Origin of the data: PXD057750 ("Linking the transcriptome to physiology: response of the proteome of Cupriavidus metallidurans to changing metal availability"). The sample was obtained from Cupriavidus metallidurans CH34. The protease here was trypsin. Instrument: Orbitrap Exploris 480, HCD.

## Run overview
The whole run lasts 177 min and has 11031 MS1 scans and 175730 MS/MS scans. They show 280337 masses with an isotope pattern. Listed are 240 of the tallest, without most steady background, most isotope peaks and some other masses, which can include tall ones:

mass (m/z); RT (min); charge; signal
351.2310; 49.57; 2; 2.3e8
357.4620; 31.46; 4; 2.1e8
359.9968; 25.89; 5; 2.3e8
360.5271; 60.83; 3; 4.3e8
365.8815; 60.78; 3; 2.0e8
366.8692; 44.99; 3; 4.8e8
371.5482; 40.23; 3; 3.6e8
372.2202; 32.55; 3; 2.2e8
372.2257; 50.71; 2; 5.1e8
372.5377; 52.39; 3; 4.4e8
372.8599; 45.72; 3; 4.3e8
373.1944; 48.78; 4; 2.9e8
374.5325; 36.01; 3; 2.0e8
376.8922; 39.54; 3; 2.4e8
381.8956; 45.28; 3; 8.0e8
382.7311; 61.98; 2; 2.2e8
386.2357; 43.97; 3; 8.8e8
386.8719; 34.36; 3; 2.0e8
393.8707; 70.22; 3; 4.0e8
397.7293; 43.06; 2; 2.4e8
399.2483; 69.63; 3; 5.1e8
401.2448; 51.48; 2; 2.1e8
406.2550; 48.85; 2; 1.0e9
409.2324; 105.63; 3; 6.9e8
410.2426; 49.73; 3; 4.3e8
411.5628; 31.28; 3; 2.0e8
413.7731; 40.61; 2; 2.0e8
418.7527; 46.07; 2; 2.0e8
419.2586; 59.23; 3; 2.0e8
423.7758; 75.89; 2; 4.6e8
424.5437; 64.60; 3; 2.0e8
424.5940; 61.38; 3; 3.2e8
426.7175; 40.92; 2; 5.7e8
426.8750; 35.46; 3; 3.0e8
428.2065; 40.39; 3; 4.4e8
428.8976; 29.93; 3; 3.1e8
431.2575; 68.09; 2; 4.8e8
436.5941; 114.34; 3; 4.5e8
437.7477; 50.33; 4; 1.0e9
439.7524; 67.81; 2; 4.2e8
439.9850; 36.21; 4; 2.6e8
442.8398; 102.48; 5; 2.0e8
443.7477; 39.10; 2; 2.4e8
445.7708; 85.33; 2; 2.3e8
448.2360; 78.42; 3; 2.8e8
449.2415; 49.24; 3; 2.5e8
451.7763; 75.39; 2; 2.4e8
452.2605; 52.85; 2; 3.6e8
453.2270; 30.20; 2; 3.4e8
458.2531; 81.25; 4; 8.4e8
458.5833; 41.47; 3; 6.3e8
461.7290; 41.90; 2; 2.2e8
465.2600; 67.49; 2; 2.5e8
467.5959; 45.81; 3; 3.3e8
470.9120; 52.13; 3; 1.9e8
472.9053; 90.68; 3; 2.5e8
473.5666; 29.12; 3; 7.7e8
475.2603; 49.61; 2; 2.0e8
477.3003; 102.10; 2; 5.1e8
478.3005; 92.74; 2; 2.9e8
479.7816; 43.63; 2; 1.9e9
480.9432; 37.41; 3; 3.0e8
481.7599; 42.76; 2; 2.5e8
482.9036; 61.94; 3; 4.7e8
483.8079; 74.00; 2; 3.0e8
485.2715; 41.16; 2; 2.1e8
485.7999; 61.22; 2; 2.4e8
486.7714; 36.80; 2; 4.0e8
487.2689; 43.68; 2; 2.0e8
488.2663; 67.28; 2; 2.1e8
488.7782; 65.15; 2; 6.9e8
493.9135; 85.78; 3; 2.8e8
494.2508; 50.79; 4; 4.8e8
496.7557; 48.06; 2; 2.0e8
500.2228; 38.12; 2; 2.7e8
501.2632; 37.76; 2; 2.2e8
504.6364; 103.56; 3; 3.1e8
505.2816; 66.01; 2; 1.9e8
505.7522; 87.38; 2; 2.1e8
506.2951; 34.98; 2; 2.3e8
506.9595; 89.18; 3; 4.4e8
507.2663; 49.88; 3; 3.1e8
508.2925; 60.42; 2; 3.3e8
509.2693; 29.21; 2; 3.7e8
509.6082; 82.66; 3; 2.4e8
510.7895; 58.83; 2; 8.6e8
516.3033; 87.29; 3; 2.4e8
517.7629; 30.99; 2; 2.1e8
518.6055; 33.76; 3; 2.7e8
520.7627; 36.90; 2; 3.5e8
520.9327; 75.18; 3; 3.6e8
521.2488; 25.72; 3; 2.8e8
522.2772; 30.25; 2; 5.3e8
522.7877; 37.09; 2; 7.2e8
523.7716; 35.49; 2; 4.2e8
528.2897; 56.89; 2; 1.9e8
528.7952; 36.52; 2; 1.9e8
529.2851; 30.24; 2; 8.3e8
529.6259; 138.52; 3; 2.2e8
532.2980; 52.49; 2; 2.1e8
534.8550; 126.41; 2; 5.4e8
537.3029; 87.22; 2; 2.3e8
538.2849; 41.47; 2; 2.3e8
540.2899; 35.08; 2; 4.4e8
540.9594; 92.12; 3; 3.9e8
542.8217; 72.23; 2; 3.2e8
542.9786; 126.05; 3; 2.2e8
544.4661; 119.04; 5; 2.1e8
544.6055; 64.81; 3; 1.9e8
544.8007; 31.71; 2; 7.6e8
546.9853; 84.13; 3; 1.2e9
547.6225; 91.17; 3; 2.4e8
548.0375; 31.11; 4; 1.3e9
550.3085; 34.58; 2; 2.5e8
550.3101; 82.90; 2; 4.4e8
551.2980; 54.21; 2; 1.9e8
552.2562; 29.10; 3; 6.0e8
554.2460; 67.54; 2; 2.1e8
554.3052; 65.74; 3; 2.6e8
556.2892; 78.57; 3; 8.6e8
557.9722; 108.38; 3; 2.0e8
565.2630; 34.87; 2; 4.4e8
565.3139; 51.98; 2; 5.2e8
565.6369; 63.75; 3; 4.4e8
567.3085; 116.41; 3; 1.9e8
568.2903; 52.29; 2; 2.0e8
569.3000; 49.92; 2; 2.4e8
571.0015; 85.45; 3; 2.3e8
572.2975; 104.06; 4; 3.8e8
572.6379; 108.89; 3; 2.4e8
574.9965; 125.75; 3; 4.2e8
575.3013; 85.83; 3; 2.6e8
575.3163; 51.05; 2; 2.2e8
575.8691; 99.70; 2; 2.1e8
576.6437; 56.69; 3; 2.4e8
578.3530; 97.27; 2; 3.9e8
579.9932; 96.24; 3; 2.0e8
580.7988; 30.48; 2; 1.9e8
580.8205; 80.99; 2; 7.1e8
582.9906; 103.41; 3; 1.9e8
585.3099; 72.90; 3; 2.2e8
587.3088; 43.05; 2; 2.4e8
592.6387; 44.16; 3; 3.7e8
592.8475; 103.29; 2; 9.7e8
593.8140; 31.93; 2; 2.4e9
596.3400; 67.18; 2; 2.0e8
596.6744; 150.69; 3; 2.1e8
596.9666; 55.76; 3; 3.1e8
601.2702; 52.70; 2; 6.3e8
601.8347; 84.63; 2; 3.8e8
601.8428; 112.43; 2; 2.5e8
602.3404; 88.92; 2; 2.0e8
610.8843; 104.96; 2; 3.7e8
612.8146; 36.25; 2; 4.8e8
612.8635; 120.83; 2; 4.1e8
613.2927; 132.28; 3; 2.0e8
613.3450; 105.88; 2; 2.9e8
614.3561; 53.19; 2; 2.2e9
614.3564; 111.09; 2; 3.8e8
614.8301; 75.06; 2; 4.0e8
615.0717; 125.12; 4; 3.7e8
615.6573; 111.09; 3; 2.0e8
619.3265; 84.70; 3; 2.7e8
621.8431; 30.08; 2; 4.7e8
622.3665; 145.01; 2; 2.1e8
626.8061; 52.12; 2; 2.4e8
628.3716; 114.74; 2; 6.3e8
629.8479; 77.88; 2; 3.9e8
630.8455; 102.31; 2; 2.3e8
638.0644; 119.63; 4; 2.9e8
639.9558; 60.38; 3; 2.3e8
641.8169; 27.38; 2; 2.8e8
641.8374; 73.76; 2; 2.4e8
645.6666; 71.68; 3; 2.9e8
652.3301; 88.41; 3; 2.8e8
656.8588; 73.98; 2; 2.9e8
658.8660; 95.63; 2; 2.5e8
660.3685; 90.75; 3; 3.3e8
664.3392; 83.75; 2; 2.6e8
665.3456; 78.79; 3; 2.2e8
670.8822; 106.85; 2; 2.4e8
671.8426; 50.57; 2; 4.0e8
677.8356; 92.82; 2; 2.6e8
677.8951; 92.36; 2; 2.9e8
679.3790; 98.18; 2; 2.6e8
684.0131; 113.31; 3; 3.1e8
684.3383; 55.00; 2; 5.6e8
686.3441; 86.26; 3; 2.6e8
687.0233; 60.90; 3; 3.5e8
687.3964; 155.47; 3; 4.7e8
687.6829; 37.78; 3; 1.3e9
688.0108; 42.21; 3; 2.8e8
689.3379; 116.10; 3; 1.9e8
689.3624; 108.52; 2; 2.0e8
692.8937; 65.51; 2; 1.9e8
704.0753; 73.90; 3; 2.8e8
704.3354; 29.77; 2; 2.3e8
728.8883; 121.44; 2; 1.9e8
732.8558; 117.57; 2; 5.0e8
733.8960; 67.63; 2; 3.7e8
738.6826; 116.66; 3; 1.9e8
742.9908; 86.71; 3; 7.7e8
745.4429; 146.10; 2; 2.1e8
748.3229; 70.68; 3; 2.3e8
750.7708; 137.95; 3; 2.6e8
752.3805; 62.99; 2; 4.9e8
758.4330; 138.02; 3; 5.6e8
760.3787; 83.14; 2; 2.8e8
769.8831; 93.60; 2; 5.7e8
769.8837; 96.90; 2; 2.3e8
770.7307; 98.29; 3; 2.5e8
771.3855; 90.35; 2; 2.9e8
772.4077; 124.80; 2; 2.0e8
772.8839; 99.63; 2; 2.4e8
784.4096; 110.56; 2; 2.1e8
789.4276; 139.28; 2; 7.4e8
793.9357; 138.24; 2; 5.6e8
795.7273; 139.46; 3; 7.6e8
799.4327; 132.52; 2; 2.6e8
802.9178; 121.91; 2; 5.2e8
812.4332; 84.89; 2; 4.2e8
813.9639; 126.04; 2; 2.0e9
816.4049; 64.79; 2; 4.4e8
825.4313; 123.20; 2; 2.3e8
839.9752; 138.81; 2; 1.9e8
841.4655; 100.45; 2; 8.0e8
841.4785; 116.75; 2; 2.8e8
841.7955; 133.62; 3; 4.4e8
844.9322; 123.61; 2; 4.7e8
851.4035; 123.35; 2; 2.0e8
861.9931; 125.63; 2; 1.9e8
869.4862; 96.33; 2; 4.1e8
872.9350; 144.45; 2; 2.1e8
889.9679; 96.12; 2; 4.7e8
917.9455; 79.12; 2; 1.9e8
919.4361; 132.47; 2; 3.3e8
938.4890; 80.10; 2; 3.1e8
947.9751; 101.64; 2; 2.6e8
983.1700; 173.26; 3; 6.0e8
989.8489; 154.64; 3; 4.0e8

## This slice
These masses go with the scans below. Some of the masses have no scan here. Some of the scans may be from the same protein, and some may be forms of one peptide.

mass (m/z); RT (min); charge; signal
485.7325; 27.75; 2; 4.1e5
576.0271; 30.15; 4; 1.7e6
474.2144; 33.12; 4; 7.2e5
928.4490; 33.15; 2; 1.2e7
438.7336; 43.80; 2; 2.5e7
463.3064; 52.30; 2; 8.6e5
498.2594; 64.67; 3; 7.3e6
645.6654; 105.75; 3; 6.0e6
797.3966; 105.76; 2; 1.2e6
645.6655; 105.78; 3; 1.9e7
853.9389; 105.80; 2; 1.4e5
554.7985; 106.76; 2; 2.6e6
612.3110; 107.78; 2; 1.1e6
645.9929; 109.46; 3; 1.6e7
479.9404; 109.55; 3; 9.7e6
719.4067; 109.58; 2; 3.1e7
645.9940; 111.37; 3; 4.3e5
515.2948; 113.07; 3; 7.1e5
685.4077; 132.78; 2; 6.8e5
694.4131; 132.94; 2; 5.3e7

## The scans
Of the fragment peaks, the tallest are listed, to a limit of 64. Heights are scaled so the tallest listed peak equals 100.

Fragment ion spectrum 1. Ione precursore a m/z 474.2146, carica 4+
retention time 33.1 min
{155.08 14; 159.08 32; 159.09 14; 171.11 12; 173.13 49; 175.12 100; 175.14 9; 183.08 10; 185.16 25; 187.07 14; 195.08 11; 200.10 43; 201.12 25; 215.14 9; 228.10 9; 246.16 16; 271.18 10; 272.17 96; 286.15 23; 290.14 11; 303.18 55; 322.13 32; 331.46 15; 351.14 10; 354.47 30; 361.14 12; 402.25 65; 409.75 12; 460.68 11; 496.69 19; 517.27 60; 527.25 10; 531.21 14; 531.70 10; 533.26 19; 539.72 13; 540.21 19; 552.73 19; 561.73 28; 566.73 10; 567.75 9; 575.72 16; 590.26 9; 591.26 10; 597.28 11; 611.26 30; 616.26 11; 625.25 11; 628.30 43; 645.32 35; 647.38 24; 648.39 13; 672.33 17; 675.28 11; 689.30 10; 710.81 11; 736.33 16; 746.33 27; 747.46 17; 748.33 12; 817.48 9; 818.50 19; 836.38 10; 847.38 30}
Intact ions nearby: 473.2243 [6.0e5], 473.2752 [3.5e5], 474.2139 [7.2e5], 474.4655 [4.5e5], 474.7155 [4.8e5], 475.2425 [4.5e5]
Fragment ions: 175.12 (y1), 303.18 (y2), 402.25 (y3), 517.27 (y4), 645.32 (y5), 496.69 (b10^2+), 540.21 (b11^2+), 575.72 (b12^2+), 625.25 (b13^2+), 286.15 (y2-NH3), 628.30 (y5-NH3), 228.10 (b3-H2O), 616.26 (b13-H2O^2+)
Leading candidate: SGTADNIGTHSAVQDVQR and a calcium ion in place of two protons (+37.947 Da), position not fixed by the fragments
P(correct): 40%
Close rivals: none found
Source protein: Orotate phosphoribosyltransferase (pyrE, Q1LS40), if the peptide is right

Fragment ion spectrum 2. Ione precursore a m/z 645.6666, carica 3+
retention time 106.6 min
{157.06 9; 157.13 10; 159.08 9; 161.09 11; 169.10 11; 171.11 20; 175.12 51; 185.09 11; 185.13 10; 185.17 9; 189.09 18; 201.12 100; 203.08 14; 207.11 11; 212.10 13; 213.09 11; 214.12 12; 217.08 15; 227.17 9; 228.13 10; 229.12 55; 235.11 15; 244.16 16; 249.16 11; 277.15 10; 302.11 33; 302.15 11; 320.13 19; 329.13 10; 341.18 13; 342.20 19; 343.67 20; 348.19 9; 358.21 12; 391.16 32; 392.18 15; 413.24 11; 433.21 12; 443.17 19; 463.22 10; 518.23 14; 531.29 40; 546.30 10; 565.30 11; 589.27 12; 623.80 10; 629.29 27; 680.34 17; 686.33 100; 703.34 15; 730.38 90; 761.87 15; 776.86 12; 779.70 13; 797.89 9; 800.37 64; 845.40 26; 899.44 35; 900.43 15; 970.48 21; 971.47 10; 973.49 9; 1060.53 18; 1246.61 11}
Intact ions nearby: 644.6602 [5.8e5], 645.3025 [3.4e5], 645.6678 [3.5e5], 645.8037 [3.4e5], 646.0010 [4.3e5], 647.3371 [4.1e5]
Fragment ions: 175.12 (y1), 433.21 (y4), 546.30 (y5), 730.38 (y7), 845.40 (y8), 973.49 (y9), 1060.53 (y10), 1246.61 (y12), 623.80 (y12^2+), 680.34 (y13^2+), 761.87 (y14^2+), 229.12 (b2), 342.20 (b3), 413.24 (b4), 201.12 (a2), 341.18 (internal-KDP), 348.19 (internal-LAY), 392.18 (internal-YLD)
Leading candidate: DLLAYLDASKDPSLGNSR
P(correct): 99%
Close rivals: none found
Source protein: Orotate phosphoribosyltransferase (pyrE, Q1LS40)

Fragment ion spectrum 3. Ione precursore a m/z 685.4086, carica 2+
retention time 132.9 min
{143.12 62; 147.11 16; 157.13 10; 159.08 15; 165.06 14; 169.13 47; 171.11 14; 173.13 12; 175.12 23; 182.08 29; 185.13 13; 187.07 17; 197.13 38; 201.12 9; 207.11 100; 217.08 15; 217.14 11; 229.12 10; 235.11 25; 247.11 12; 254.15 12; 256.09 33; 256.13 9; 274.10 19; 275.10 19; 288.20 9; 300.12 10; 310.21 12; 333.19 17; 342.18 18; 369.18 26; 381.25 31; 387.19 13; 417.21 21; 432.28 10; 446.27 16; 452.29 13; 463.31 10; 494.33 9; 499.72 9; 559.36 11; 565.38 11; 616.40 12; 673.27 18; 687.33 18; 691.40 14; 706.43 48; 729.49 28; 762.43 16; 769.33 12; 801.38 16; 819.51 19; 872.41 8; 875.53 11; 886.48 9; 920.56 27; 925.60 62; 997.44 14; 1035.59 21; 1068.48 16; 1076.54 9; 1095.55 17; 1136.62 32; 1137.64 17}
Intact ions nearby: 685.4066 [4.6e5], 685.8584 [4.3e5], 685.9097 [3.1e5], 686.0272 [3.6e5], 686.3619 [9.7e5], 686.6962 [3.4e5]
Fragment ions: 147.11 (y1), 432.28 (y4), 616.40 (y6), 729.49 (y7), 925.60 (y9), 463.31 (y9^2+), 275.10 (b2), 247.11 (a2)
Leading candidate: (pyro)-EYGIPVIAIATLK
P(correct): 40%
Close rivals: none found
Source protein: Orotate phosphoribosyltransferase (pyrE, Q1LS40), if the peptide is right

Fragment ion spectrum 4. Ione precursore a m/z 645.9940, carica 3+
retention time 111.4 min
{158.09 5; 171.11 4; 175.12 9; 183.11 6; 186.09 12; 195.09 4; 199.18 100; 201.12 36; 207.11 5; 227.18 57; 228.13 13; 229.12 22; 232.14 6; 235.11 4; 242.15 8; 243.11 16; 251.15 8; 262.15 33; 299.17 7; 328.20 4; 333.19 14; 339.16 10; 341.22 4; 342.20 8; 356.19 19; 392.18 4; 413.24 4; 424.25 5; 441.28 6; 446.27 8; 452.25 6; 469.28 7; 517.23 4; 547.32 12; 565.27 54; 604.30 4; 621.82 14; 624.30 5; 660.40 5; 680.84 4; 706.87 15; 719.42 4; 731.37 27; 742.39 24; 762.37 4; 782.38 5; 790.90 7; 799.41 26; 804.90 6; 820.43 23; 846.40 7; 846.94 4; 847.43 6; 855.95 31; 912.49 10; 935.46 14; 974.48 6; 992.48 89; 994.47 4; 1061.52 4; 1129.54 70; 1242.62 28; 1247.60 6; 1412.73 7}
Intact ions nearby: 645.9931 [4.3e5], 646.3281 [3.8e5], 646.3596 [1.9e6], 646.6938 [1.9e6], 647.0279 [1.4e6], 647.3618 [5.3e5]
Relative to scan 2, the neutral mass is about 0.98 Da heavier. Shared peaks include that scan's b2, b3, b4 and y1. Moved by the same mass: scan 2's y7 to 731.37, y8 to 846.40, y9 to 974.48, y10 to 1061.52, y12 to 1247.60.
Fragment ions: 175.12 (y1), 262.15 (y2), 731.37 (y7), 846.40 (y8), 974.48 (y9), 1061.52 (y10), 1247.60 (y12), 624.30 (y12^2+), 680.84 (y13^2+), 762.37 (y14^2+), 229.12 (b2), 342.20 (b3), 413.24 (b4), 158.09 (y1-NH3), 201.12 (a2)
Leading candidate: DLLAYLDASKDPSLGN(deam)SR
P(correct): 95%
Close rivals: none found
Source protein: Orotate phosphoribosyltransferase (pyrE, Q1LS40)

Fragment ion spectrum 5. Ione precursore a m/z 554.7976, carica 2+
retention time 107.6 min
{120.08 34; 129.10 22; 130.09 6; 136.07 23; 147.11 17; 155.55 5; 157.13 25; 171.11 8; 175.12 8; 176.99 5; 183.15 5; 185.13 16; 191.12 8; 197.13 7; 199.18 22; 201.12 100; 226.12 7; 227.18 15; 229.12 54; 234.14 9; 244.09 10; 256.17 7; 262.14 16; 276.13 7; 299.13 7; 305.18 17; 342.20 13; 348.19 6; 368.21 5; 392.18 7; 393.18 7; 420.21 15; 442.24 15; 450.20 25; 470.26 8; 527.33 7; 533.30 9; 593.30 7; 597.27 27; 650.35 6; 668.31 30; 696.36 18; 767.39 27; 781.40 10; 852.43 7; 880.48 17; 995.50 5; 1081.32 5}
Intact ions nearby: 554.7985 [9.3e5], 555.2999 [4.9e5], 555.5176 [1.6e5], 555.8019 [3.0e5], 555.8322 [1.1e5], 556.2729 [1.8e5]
Compared with scan 2, this peptide measures about 826.40 Da lighter. The peaks in common include scan 2's b2 and b3. Moved by the same mass: scan 2's y12 to 420.21 (y4 here).
Fragment ions: 147.11 (y1), 234.14 (y2), 305.18 (y3), 420.21 (y4), 533.30 (y5), 696.36 (y6), 767.39 (y7), 880.48 (y8), 229.12 (b2), 342.20 (b3), 129.10 (y1-H2O), 130.09 (y1-NH3), 201.12 (a2), 157.13 (internal-LA-CO), 185.13 (internal-LA), 199.18 (internal-LL-CO), 227.18 (internal-LL), 348.19 (internal-LAY), 392.18 (internal-YLD), 136.07 (imm(Y))
Leading candidate: DLLAYLDASK
P(correct): 99%
Close rivals: none found
Source protein: Orotate phosphoribosyltransferase (pyrE, Q1LS40)

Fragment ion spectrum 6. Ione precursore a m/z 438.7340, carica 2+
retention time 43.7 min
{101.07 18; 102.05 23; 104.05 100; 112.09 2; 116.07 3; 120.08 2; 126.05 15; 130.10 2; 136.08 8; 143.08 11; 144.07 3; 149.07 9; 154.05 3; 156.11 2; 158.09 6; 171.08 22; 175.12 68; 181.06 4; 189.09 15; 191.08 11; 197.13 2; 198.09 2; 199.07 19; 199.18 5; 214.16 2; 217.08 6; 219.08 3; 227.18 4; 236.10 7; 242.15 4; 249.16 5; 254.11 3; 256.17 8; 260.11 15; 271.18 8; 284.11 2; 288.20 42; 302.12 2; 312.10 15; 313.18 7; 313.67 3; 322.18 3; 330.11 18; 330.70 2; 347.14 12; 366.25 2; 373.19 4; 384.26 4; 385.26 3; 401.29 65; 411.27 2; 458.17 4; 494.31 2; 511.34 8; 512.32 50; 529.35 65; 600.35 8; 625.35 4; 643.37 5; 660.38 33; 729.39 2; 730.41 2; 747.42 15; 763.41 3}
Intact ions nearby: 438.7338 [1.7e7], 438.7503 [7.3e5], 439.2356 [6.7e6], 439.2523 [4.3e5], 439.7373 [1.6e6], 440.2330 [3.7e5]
Fragment ions: 175.12 (y1), 288.20 (y2), 401.29 (y3), 529.35 (y4), 660.38 (y5), 330.70 (y5^2+), 747.42 (y6), 217.08 (b2), 158.09 (y1-NH3), 271.18 (y2-NH3), 384.26 (y3-NH3), 511.34 (y4-H2O), 512.32 (y4-NH3), 643.37 (y5-NH3), 322.18 (y5-NH3^2+), 199.07 (b2-H2O), 330.11 (b3-H2O), 458.17 (b4-H2O), 102.05 (a1), 189.09 (a2), 191.08 (internal-SM-CO), 199.18 (internal-LI-CO), 214.16 (internal-QL-CO), 219.08 (internal-SM), 227.18 (internal-LI), 242.15 (internal-QL), 260.11 (internal-MQ), 347.14 (internal-SMQ), 373.19 (internal-MQL), 101.07 (imm(Q)), 104.05 (imm(M)), 112.09 (imm(R-NH3))
Leading candidate: ESMQLIR
P(correct): 99%
Close rivals: none found
Source protein: Orotate phosphoribosyltransferase (pyrE, Q1LS40)

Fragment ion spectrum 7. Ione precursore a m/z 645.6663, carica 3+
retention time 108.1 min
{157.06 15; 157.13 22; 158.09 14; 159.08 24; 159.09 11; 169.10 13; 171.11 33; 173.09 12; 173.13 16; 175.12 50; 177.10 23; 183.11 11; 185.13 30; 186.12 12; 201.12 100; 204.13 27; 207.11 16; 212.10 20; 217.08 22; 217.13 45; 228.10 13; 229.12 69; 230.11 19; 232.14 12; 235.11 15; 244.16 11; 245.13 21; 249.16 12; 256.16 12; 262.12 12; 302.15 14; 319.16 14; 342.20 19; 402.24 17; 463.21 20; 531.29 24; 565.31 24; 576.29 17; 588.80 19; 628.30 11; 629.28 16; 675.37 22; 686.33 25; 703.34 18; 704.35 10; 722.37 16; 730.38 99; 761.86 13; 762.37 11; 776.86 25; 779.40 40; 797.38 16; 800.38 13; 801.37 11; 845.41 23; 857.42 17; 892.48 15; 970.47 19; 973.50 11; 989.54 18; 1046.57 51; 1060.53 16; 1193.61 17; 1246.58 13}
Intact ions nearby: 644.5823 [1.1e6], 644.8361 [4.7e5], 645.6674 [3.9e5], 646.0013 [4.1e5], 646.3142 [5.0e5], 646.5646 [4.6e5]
The same precursor as scan 2, but 2 min later. Recurring here: scan 2's b3, y1, y7, y8, y9, y10, y12 and y14^2+.
Fragment ions: 175.12 (y1), 730.38 (y7), 845.41 (y8), 973.50 (y9), 1060.53 (y10), 1246.58 (y12), 761.86 (y14^2+), 797.38 (y15^2+), 229.12 (b2), 342.20 (b3), 576.29 (b5), 158.09 (y1-NH3), 245.13 (y2-NH3), 857.42 (b8-H2O), 686.33 (b13-H2O^2+), 201.12 (a2)
Leading candidate: DLLAYLDASKDPSLGNSR
P(correct): 99%
Close rivals: none found
Source protein: Orotate phosphoribosyltransferase (pyrE, Q1LS40)

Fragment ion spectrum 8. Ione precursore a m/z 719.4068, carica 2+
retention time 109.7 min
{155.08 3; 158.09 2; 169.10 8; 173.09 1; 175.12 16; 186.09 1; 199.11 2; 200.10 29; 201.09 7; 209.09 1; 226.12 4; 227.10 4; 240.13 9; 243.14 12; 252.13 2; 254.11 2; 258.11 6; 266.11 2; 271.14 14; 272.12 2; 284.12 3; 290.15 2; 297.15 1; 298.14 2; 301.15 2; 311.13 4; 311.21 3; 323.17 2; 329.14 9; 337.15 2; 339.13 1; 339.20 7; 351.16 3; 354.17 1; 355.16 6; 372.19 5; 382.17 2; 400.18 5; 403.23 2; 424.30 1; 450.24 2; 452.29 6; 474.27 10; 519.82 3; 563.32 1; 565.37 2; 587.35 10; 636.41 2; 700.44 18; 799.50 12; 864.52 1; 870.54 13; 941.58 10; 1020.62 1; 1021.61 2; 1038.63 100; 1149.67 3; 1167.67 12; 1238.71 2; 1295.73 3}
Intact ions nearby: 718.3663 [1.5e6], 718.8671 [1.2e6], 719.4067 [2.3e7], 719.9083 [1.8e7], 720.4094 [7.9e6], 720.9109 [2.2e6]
Fragment ions: 175.12 (y1), 290.15 (y2), 403.23 (y3), 474.27 (y4), 587.35 (y5), 700.44 (y6), 799.50 (y7), 870.54 (y8), 941.58 (y9), 1038.63 (y10), 519.82 (y10^2+), 1167.67 (y11), 1238.71 (y12), 1295.73 (y13), 200.10 (b3), 271.14 (b4), 400.18 (b5), 158.09 (y1-NH3), 1020.62 (y10-H2O), 1149.67 (y11-H2O), 382.17 (b5-H2O), 243.14 (a4), 372.19 (a5), 169.10 (internal-PA), 173.09 (internal-AE-CO), 199.11 (internal-EP-CO), 201.09 (internal-AE), 209.09 (internal-EP-H2O), 227.10 (internal-EP), 240.13 (internal-PAA), 258.11 (internal-GAE), 298.14 (internal-AEP), 329.14 (internal-AGAE), 339.20 (internal-PAAV), 355.16 (internal-GAEP), 452.29 (internal-PAAVL), 565.37 (internal-PAAVLI)
Leading candidate: AAGAEPAAVLIALDR
P(correct): 99%
Close rivals: none found
Source protein: Orotate phosphoribosyltransferase (pyrE, Q1LS40)

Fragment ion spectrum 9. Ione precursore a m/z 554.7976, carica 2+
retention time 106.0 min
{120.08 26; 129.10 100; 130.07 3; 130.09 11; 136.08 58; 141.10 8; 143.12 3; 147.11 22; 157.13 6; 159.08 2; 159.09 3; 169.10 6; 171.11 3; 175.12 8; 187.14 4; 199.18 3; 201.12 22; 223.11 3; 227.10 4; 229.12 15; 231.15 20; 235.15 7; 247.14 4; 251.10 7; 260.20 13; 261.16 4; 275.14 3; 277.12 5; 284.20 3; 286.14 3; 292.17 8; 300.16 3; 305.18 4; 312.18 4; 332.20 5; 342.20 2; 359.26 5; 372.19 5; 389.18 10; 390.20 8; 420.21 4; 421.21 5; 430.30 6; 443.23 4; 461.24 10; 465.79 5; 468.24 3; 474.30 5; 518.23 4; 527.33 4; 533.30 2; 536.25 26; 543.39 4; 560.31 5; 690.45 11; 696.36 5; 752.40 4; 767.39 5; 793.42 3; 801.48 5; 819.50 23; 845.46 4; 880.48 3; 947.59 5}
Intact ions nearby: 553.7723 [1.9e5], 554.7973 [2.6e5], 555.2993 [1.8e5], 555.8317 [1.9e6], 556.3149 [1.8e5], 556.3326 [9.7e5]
Same precursor as scan 5, but 2 min earlier. Recurring here: that scan's b3, y1, y3, y4, y5, y6, y7 and y8.
Fragment ions: 147.11 (y1), 305.18 (y3), 420.21 (y4), 533.30 (y5), 696.36 (y6), 767.39 (y7), 880.48 (y8), 229.12 (b2), 342.20 (b3), 129.10 (y1-H2O), 130.09 (y1-NH3), 201.12 (a2), 300.16 (internal-LDA), 136.08 (imm(Y))
Leading candidate: DLLAYLDASK
P(correct): 99%
Close rivals: none found
Source protein: Orotate phosphoribosyltransferase (pyrE, Q1LS40)

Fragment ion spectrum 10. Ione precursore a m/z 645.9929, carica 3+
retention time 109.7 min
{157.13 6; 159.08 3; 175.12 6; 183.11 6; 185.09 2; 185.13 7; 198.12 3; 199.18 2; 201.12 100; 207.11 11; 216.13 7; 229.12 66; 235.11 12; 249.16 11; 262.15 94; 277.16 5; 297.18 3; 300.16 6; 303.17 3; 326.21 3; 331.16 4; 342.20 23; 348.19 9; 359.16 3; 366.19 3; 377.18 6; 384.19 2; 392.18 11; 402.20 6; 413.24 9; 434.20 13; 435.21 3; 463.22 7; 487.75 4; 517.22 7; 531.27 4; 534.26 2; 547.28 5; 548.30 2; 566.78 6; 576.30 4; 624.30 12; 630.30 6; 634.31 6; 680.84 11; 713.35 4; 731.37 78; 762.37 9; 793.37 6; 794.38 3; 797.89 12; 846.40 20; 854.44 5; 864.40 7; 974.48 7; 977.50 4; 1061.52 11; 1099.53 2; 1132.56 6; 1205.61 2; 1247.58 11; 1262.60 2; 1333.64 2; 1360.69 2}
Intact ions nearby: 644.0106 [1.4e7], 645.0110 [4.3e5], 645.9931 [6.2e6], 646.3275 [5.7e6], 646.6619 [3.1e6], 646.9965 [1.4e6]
The same precursor as scan 4, but 2 min earlier. The peaks in common include that scan's y7, y8, y9, y10, y12, y12^2+, y13^2+ and y14^2+.
Fragment ions: 175.12 (y1), 262.15 (y2), 377.18 (y3), 434.20 (y4), 547.28 (y5), 634.31 (y6), 731.37 (y7), 366.19 (y7^2+), 846.40 (y8), 974.48 (y9), 487.75 (y9^2+), 1061.52 (y10), 531.27 (y10^2+), 1132.56 (y11), 566.78 (y11^2+), 1247.58 (y12), 624.30 (y12^2+), 680.84 (y13^2+), 762.37 (y14^2+), 797.89 (y15^2+), 854.44 (y16^2+), 229.12 (b2), 342.20 (b3), 413.24 (b4), 576.30 (b5), 1205.61 (b11), 359.16 (y3-H2O), 713.35 (y7-H2O), 201.12 (a2), 157.13 (internal-LA-CO), 159.08 (internal-AS), 185.09 (internal-PS), 185.13 (internal-LA), 198.12 (internal-SK-H2O), 207.11 (internal-AY-CO), 216.13 (internal-SK), 235.11 (internal-AY), 249.16 (internal-YL-CO), 277.16 (internal-YL), 300.16 (internal-LDA), 348.19 (internal-LAY), 392.18 (internal-YLD), 402.20 (internal-DASK), 463.22 (internal-AYLD)
Leading candidate: DLLAYLDASKDPSLGN(deam)SR
P(correct): 99%
Close rivals: none found
Source protein: Orotate phosphoribosyltransferase (pyrE, Q1LS40)

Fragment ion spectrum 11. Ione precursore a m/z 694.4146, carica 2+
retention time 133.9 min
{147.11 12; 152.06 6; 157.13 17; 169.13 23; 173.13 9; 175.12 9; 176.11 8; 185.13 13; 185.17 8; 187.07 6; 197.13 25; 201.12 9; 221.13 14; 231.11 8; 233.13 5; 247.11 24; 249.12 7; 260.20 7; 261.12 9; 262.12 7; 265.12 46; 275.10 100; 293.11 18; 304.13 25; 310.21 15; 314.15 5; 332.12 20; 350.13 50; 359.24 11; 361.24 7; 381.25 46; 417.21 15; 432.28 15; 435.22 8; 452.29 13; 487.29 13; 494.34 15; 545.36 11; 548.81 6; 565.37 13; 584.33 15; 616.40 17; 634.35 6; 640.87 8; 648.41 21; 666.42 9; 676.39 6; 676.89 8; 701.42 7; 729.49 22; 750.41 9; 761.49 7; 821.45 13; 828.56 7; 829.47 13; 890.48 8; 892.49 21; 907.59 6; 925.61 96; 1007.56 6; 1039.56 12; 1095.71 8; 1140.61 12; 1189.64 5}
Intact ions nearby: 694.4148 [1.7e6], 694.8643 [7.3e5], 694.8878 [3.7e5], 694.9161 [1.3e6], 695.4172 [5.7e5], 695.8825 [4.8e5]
Fragment ions: 147.11 (y1), 260.20 (y2), 361.24 (y3), 432.28 (y4), 545.36 (y5), 616.40 (y6), 729.49 (y7), 828.56 (y8), 925.61 (y9), 1095.71 (y11), 293.11 (b2), 350.13 (b3), 907.59 (y9-H2O), 275.10 (b2-H2O), 332.12 (b3-H2O), 265.12 (a2), 157.13 (internal-IA-CO), 169.13 (internal-PV-CO), 185.13 (internal-IA), 197.13 (internal-PV), 310.21 (internal-IPV), 381.25 (internal-PVIA), 494.34 (internal-PVIAI), 565.37 (internal-PVIAIA)
Leading candidate: EYGIPVIAIATLK
P(correct): 99%
Close rivals: none found
Source protein: Orotate phosphoribosyltransferase (pyrE, Q1LS40)
Another precursor seems to contribute: FTTFAAYLDALR, 2+, precursor 694.86. Ions: 175.12 (y1), 249.12 (b2), 359.24 (y3), 821.45 (y7), 892.49 (y8), 1039.56 (y9), 1140.61 (y10)

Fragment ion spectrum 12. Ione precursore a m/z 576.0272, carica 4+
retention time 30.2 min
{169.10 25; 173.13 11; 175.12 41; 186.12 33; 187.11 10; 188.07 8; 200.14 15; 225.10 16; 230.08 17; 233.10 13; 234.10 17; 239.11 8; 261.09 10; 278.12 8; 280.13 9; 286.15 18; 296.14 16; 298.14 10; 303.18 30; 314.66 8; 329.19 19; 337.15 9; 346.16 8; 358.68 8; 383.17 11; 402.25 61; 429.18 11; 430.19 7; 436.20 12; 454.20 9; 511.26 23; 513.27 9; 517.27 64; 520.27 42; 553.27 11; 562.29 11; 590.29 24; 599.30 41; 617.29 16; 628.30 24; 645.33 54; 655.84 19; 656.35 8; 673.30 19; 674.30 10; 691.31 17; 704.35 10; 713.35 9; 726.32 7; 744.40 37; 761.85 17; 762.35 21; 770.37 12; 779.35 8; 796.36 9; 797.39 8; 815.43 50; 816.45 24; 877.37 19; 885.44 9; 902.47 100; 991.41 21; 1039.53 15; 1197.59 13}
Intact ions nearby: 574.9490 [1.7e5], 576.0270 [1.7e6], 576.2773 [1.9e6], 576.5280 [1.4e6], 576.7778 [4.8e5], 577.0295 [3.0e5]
Fragment ions: 175.12 (y1), 303.18 (y2), 402.25 (y3), 517.27 (y4), 645.33 (y5), 744.40 (y6), 815.43 (y7), 902.47 (y8), 1039.53 (y9), 520.27 (y9^2+), 1197.59 (y11), 599.30 (y11^2+), 655.84 (y12^2+), 770.37 (y14^2+), 590.29 (y17^3+), 261.09 (b2), 691.31 (b6), 346.16 (b6^2+), 762.35 (b7), 877.37 (b8), 991.41 (b9), 779.35 (b15^2+), 286.15 (y2-NH3), 628.30 (y5-NH3), 314.66 (y5-NH3^2+), 885.44 (y8-NH3), 511.26 (y9-H2O^2+), 704.35 (y13-NH3^2+), 761.85 (y14-NH3^2+), 797.39 (y15-NH3^2+), 429.18 (b3-NH3), 673.30 (b6-H2O), 337.15 (b6-H2O^2+), 233.10 (a2), 225.10 (internal-HS), 230.08 (internal-DN), 239.11 (internal-TH), 278.12 (internal-GTH-H2O), 296.14 (internal-GTH), 383.17 (internal-GTHS)
Leading candidate: MEK(cam)SGTADNIGTHSAVQDVQR
P(correct): 65%
Close rivals: none found
Source protein: Orotate phosphoribosyltransferase (pyrE, Q1LS40), if the peptide is right

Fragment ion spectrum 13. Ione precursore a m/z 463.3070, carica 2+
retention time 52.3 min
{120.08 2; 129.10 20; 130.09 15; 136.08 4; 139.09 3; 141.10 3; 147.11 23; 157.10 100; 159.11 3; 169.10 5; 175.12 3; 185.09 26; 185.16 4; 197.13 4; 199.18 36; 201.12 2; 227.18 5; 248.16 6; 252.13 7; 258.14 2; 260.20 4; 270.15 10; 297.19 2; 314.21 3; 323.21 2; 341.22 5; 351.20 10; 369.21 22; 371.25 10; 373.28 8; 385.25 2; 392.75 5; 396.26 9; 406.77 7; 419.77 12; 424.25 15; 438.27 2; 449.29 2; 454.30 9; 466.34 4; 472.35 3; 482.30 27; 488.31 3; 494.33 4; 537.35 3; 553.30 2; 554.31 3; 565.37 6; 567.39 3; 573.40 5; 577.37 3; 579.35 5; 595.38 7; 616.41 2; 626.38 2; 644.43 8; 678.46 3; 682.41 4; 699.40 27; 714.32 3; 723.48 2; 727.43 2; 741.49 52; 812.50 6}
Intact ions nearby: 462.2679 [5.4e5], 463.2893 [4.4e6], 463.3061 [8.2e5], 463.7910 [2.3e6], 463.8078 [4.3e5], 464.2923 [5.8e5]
Against scan 11, the neutral mass is about 462.22 Da lighter. Recurring here: scan 11's y1, y2 and y6.
Fragment ions: 147.11 (y1), 260.20 (y2), 616.41 (y6), 197.13 (b2), 494.33 (b5), 565.37 (b6), 129.10 (y1-H2O), 130.09 (y1-NH3), 466.34 (a5), 454.30 (p-H2O^2+)
Leading candidate: PVIAIATLK
P(correct): 80%
Close rivals: none found
Source protein: Orotate phosphoribosyltransferase (pyrE, Q1LS40), if the peptide is right

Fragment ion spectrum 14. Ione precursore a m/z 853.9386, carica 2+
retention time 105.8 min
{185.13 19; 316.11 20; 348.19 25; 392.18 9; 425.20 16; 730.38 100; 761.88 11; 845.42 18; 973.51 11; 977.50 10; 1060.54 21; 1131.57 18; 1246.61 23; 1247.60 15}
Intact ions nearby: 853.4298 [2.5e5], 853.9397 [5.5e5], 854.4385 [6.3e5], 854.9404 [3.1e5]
Against scan 7, the neutral mass is about 228.11 Da lighter. Shared peaks include that scan's y7, y8, y9, y10 and y14^2+.
Fragment ions: 730.38 (y7), 845.42 (y8), 973.51 (y9), 1060.54 (y10), 1131.57 (y11), 1246.61 (y12), 761.88 (y14^2+), 185.13 (b2), 348.19 (b3), 977.50 (b9)
Leading candidate: LAYLDASKDPSLGNSR
P(correct): 99%
Close rivals: none found
Source protein: Orotate phosphoribosyltransferase (pyrE, Q1LS40)

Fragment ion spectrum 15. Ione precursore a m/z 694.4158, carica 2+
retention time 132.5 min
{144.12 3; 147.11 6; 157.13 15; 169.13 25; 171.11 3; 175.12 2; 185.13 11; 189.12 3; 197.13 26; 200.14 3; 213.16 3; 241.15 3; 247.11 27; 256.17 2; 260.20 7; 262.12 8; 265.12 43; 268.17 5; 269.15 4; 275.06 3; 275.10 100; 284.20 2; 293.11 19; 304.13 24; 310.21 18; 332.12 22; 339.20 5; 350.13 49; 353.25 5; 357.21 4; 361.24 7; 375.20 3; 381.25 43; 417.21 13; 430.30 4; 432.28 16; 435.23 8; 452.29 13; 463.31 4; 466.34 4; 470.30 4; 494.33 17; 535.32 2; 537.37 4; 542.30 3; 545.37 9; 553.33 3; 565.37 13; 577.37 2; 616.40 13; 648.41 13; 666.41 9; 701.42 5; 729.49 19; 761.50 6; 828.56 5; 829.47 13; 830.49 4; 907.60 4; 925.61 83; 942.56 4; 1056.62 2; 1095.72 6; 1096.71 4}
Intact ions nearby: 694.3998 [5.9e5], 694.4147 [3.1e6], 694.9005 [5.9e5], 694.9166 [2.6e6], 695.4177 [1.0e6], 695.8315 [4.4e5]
The same precursor as scan 11. The peaks in common include scan 11's y3, y4, y5, y6, y7, y8, y9 and y11.
Fragment ions: 147.11 (y1), 260.20 (y2), 361.24 (y3), 432.28 (y4), 545.37 (y5), 616.40 (y6), 729.49 (y7), 828.56 (y8), 925.61 (y9), 463.31 (y9^2+), 1095.72 (y11), 293.11 (b2), 350.13 (b3), 907.60 (y9-H2O), 275.10 (b2-H2O), 332.12 (b3-H2O), 265.12 (a2), 157.13 (internal-IA-CO), 169.13 (internal-PV-CO), 171.11 (internal-GI), 185.13 (internal-IA), 197.13 (internal-PV), 213.16 (internal-VI), 256.17 (internal-AIA), 268.17 (internal-GIP), 284.20 (internal-VIA), 310.21 (internal-IPV), 357.21 (internal-AIAT), 381.25 (internal-PVIA), 494.33 (internal-PVIAI), 565.37 (internal-PVIAIA)
Leading candidate: EYGIPVIAIATLK
P(correct): 99%
Close rivals: none found
Source protein: Orotate phosphoribosyltransferase (pyrE, Q1LS40)

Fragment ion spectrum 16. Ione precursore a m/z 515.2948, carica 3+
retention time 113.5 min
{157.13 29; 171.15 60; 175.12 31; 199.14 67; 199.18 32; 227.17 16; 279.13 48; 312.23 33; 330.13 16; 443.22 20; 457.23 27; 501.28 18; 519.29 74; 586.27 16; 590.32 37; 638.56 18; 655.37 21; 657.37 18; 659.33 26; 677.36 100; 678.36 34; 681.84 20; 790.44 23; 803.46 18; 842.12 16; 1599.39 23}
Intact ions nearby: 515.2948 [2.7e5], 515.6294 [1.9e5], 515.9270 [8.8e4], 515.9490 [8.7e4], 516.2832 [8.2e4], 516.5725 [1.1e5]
Fragment ions: 175.12 (y1), 519.29 (y5), 590.32 (y6), 677.36 (y7), 790.44 (y8), 199.14 (b2), 312.23 (b3), 655.37 (b6), 171.15 (a2), 199.18 (internal-II-CO), 227.17 (internal-II), 443.22 (internal-IDDV), 457.23 (internal-IIDD)
Leading candidate: VVIIDDVISAGTSVR
P(correct): 99%
Close rivals: none found
Source protein: Orotate phosphoribosyltransferase (pyrE, Q1LS40)

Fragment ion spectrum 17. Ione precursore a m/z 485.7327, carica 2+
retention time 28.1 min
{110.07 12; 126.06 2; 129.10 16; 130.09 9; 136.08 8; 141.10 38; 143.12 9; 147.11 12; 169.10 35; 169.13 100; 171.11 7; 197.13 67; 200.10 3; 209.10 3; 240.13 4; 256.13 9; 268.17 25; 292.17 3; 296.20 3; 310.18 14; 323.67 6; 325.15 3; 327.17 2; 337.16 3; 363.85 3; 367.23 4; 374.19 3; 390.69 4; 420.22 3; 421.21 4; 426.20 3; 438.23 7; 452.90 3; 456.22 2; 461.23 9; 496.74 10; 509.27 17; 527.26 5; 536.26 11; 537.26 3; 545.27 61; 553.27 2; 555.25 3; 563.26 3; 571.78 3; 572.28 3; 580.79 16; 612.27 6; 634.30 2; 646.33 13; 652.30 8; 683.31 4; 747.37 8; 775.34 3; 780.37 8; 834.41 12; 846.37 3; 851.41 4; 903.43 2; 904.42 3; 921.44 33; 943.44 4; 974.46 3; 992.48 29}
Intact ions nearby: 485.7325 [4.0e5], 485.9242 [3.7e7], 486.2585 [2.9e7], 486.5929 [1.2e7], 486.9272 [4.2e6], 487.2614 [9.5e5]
Fragment ions: none
Leading candidate: not identified
Seems to contain ions of: VPVAPASSTHAQYK, 3+, precursor 485.92. Ions: 147.11 (y1), 197.13 (b2), 296.20 (b3), 310.18 (y2), 367.23 (b4), 438.23 (y3), 509.27 (y4), 646.33 (y5), 834.41 (y7), 921.44 (y8), 992.48 (y9)

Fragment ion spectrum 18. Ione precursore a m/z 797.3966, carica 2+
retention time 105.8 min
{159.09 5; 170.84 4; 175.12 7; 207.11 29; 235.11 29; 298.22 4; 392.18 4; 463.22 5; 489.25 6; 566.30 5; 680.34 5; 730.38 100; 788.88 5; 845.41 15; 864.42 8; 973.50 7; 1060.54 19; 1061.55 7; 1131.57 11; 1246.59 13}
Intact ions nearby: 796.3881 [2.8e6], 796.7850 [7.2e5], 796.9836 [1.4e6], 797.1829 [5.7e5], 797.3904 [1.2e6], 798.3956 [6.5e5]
Relative to scan 14, the neutral mass is about 113.08 Da lighter. Shared peaks include scan 14's y7, y8, y9, y10, y11 and y12. Moved by the same mass: scan 14's b3 to 235.11 (b2 here), b9 to 864.42 (b8 here).
Fragment ions: 175.12 (y1), 730.38 (y7), 845.41 (y8), 973.50 (y9), 1060.54 (y10), 1131.57 (y11), 566.30 (y11^2+), 1246.59 (y12), 680.34 (y13^2+), 235.11 (b2), 463.22 (b4), 864.42 (b8), 207.11 (a2), 788.88 (p-NH3^2+), 392.18 (internal-YLD)
Leading candidate: AYLDASKDPSLGNSR
P(correct): 99%
Close rivals: none found
Source protein: Orotate phosphoribosyltransferase (pyrE, Q1LS40)

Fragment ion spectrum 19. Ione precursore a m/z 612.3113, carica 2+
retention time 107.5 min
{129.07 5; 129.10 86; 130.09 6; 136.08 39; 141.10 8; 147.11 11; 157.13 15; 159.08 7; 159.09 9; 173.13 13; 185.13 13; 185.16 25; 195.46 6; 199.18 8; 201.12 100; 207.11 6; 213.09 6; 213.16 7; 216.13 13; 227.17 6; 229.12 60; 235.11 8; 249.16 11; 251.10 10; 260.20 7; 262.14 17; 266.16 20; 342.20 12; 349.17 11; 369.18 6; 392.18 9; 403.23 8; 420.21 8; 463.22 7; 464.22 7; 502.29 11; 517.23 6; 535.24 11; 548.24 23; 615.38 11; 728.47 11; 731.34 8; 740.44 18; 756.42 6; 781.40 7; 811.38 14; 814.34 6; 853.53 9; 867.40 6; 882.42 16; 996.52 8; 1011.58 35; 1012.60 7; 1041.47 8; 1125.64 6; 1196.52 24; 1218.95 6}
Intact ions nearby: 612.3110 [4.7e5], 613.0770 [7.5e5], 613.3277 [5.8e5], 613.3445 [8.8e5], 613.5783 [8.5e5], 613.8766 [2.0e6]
Against scan 5, the neutral mass is about 115.03 Da heavier. Shared peaks include that scan's b2 and b3. Shifted by that mass: that scan's y1 to 262.14 (y2 here), y2 to 349.17 (y3 here), y3 to 420.21 (y4 here), y4 to 535.24 (y5 here), y6 to 811.38 (y7 here).
Fragment ions: 262.14 (y2), 349.17 (y3), 420.21 (y4), 535.24 (y5), 811.38 (y7), 882.42 (y8), 229.12 (b2), 342.20 (b3), 517.23 (y5-H2O), 201.12 (a2), 392.18 (internal-YLD), 136.08 (imm(Y))
Leading candidate: DLLAYLDASKD
P(correct): 99%
Close rivals: none found
Source protein: Orotate phosphoribosyltransferase (pyrE, Q1LS40)

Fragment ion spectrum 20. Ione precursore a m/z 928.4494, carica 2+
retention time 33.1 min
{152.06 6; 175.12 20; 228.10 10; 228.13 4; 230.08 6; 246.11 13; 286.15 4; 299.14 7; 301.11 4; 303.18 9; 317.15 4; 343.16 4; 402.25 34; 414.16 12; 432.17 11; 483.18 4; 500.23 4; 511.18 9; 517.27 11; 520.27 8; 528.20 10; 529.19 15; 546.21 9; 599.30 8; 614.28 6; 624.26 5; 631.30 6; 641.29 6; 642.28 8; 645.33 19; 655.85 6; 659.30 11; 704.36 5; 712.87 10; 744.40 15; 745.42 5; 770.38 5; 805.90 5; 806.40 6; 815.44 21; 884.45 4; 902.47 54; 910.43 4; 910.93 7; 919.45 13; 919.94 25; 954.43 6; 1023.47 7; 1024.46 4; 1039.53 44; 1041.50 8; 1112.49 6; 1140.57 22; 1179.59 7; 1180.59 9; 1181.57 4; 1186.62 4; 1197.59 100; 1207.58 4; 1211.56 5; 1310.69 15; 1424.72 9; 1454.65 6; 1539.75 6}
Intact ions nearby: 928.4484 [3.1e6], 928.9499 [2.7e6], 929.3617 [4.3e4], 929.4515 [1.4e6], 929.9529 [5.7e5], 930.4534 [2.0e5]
Fragment ions: 175.12 (y1), 303.18 (y2), 402.25 (y3), 517.27 (y4), 645.33 (y5), 744.40 (y6), 815.44 (y7), 902.47 (y8), 1039.53 (y9), 520.27 (y9^2+), 1140.57 (y10), 1197.59 (y11), 599.30 (y11^2+), 1310.69 (y12), 655.85 (y12^2+), 1424.72 (y13), 712.87 (y13^2+), 1539.75 (y14), 770.38 (y14^2+), 805.90 (y15^2+), 246.11 (b3), 317.15 (b4), 432.17 (b5), 546.21 (b6), 659.30 (b7), 954.43 (b10), 1112.49 (b12), 1211.56 (b13), 1454.65 (b15), 286.15 (y2-NH3), 884.45 (y8-H2O), 1179.59 (y11-H2O), 704.36 (y13-NH3^2+), 228.10 (b3-H2O), 299.14 (b4-H2O), 414.16 (b5-H2O), 528.20 (b6-H2O), 529.19 (b6-NH3), 641.29 (b7-H2O), 631.30 (a7), 919.45 (p-H2O^2+), 919.94 (p-NH3^2+), 228.13 (internal-NI), 230.08 (internal-DN), 301.11 (internal-ADN), 343.16 (internal-DNI), 806.40 (y15^2+ isotope), 1180.59 (y11-H2O isotope)
Leading candidate: SGTADNIGTHSAVQDVQR
P(correct): 99%
Close rivals: none found
Source protein: Orotate phosphoribosyltransferase (pyrE, Q1LS40)

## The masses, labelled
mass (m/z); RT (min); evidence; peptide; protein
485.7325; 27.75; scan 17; unassigned; -
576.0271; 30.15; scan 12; MEK(cam)SGTADNIGTHSAVQDVQR (uncertain); pyrE, if the peptide is right
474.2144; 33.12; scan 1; SGTADNIGTHSAVQDVQR + a calcium ion in place of two protons (+37.947 Da) (site open) (only a guess); pyrE, if the peptide is right
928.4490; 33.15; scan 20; SGTADNIGTHSAVQDVQR; pyrE
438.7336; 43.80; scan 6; ESMQLIR; pyrE
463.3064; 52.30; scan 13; PVIAIATLK (uncertain); pyrE, if the peptide is right
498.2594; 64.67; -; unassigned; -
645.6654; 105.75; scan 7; DLLAYLDASKDPSLGNSR; pyrE
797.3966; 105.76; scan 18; AYLDASKDPSLGNSR; pyrE
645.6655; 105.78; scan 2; DLLAYLDASKDPSLGNSR; pyrE
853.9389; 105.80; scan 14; LAYLDASKDPSLGNSR; pyrE
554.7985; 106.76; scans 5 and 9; DLLAYLDASK; pyrE
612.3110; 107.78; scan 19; DLLAYLDASKD; pyrE
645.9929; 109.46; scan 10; DLLAYLDASKDPSLGN(deam)SR; pyrE
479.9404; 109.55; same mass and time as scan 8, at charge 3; AAGAEPAAVLIALDR; pyrE
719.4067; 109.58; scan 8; AAGAEPAAVLIALDR; pyrE
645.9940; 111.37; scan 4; DLLAYLDASKDPSLGN(deam)SR; pyrE
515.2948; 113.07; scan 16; VVIIDDVISAGTSVR; pyrE
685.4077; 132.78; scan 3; (pyro)-EYGIPVIAIATLK (only a guess); pyrE, if the peptide is right
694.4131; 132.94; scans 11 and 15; EYGIPVIAIATLK; pyrE

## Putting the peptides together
- Scans 2, 4, 5, 6, 7, 8, 9, 10, 11, 14, 15, 16, 18, 19 and 20: 10 peptides of Orotate phosphoribosyltransferase (pyrE, Q1LS40). These scans cover residues 125-161 and 165-213 of its 225 residues. Scans 1, 3, 12 and 13 may belong here too.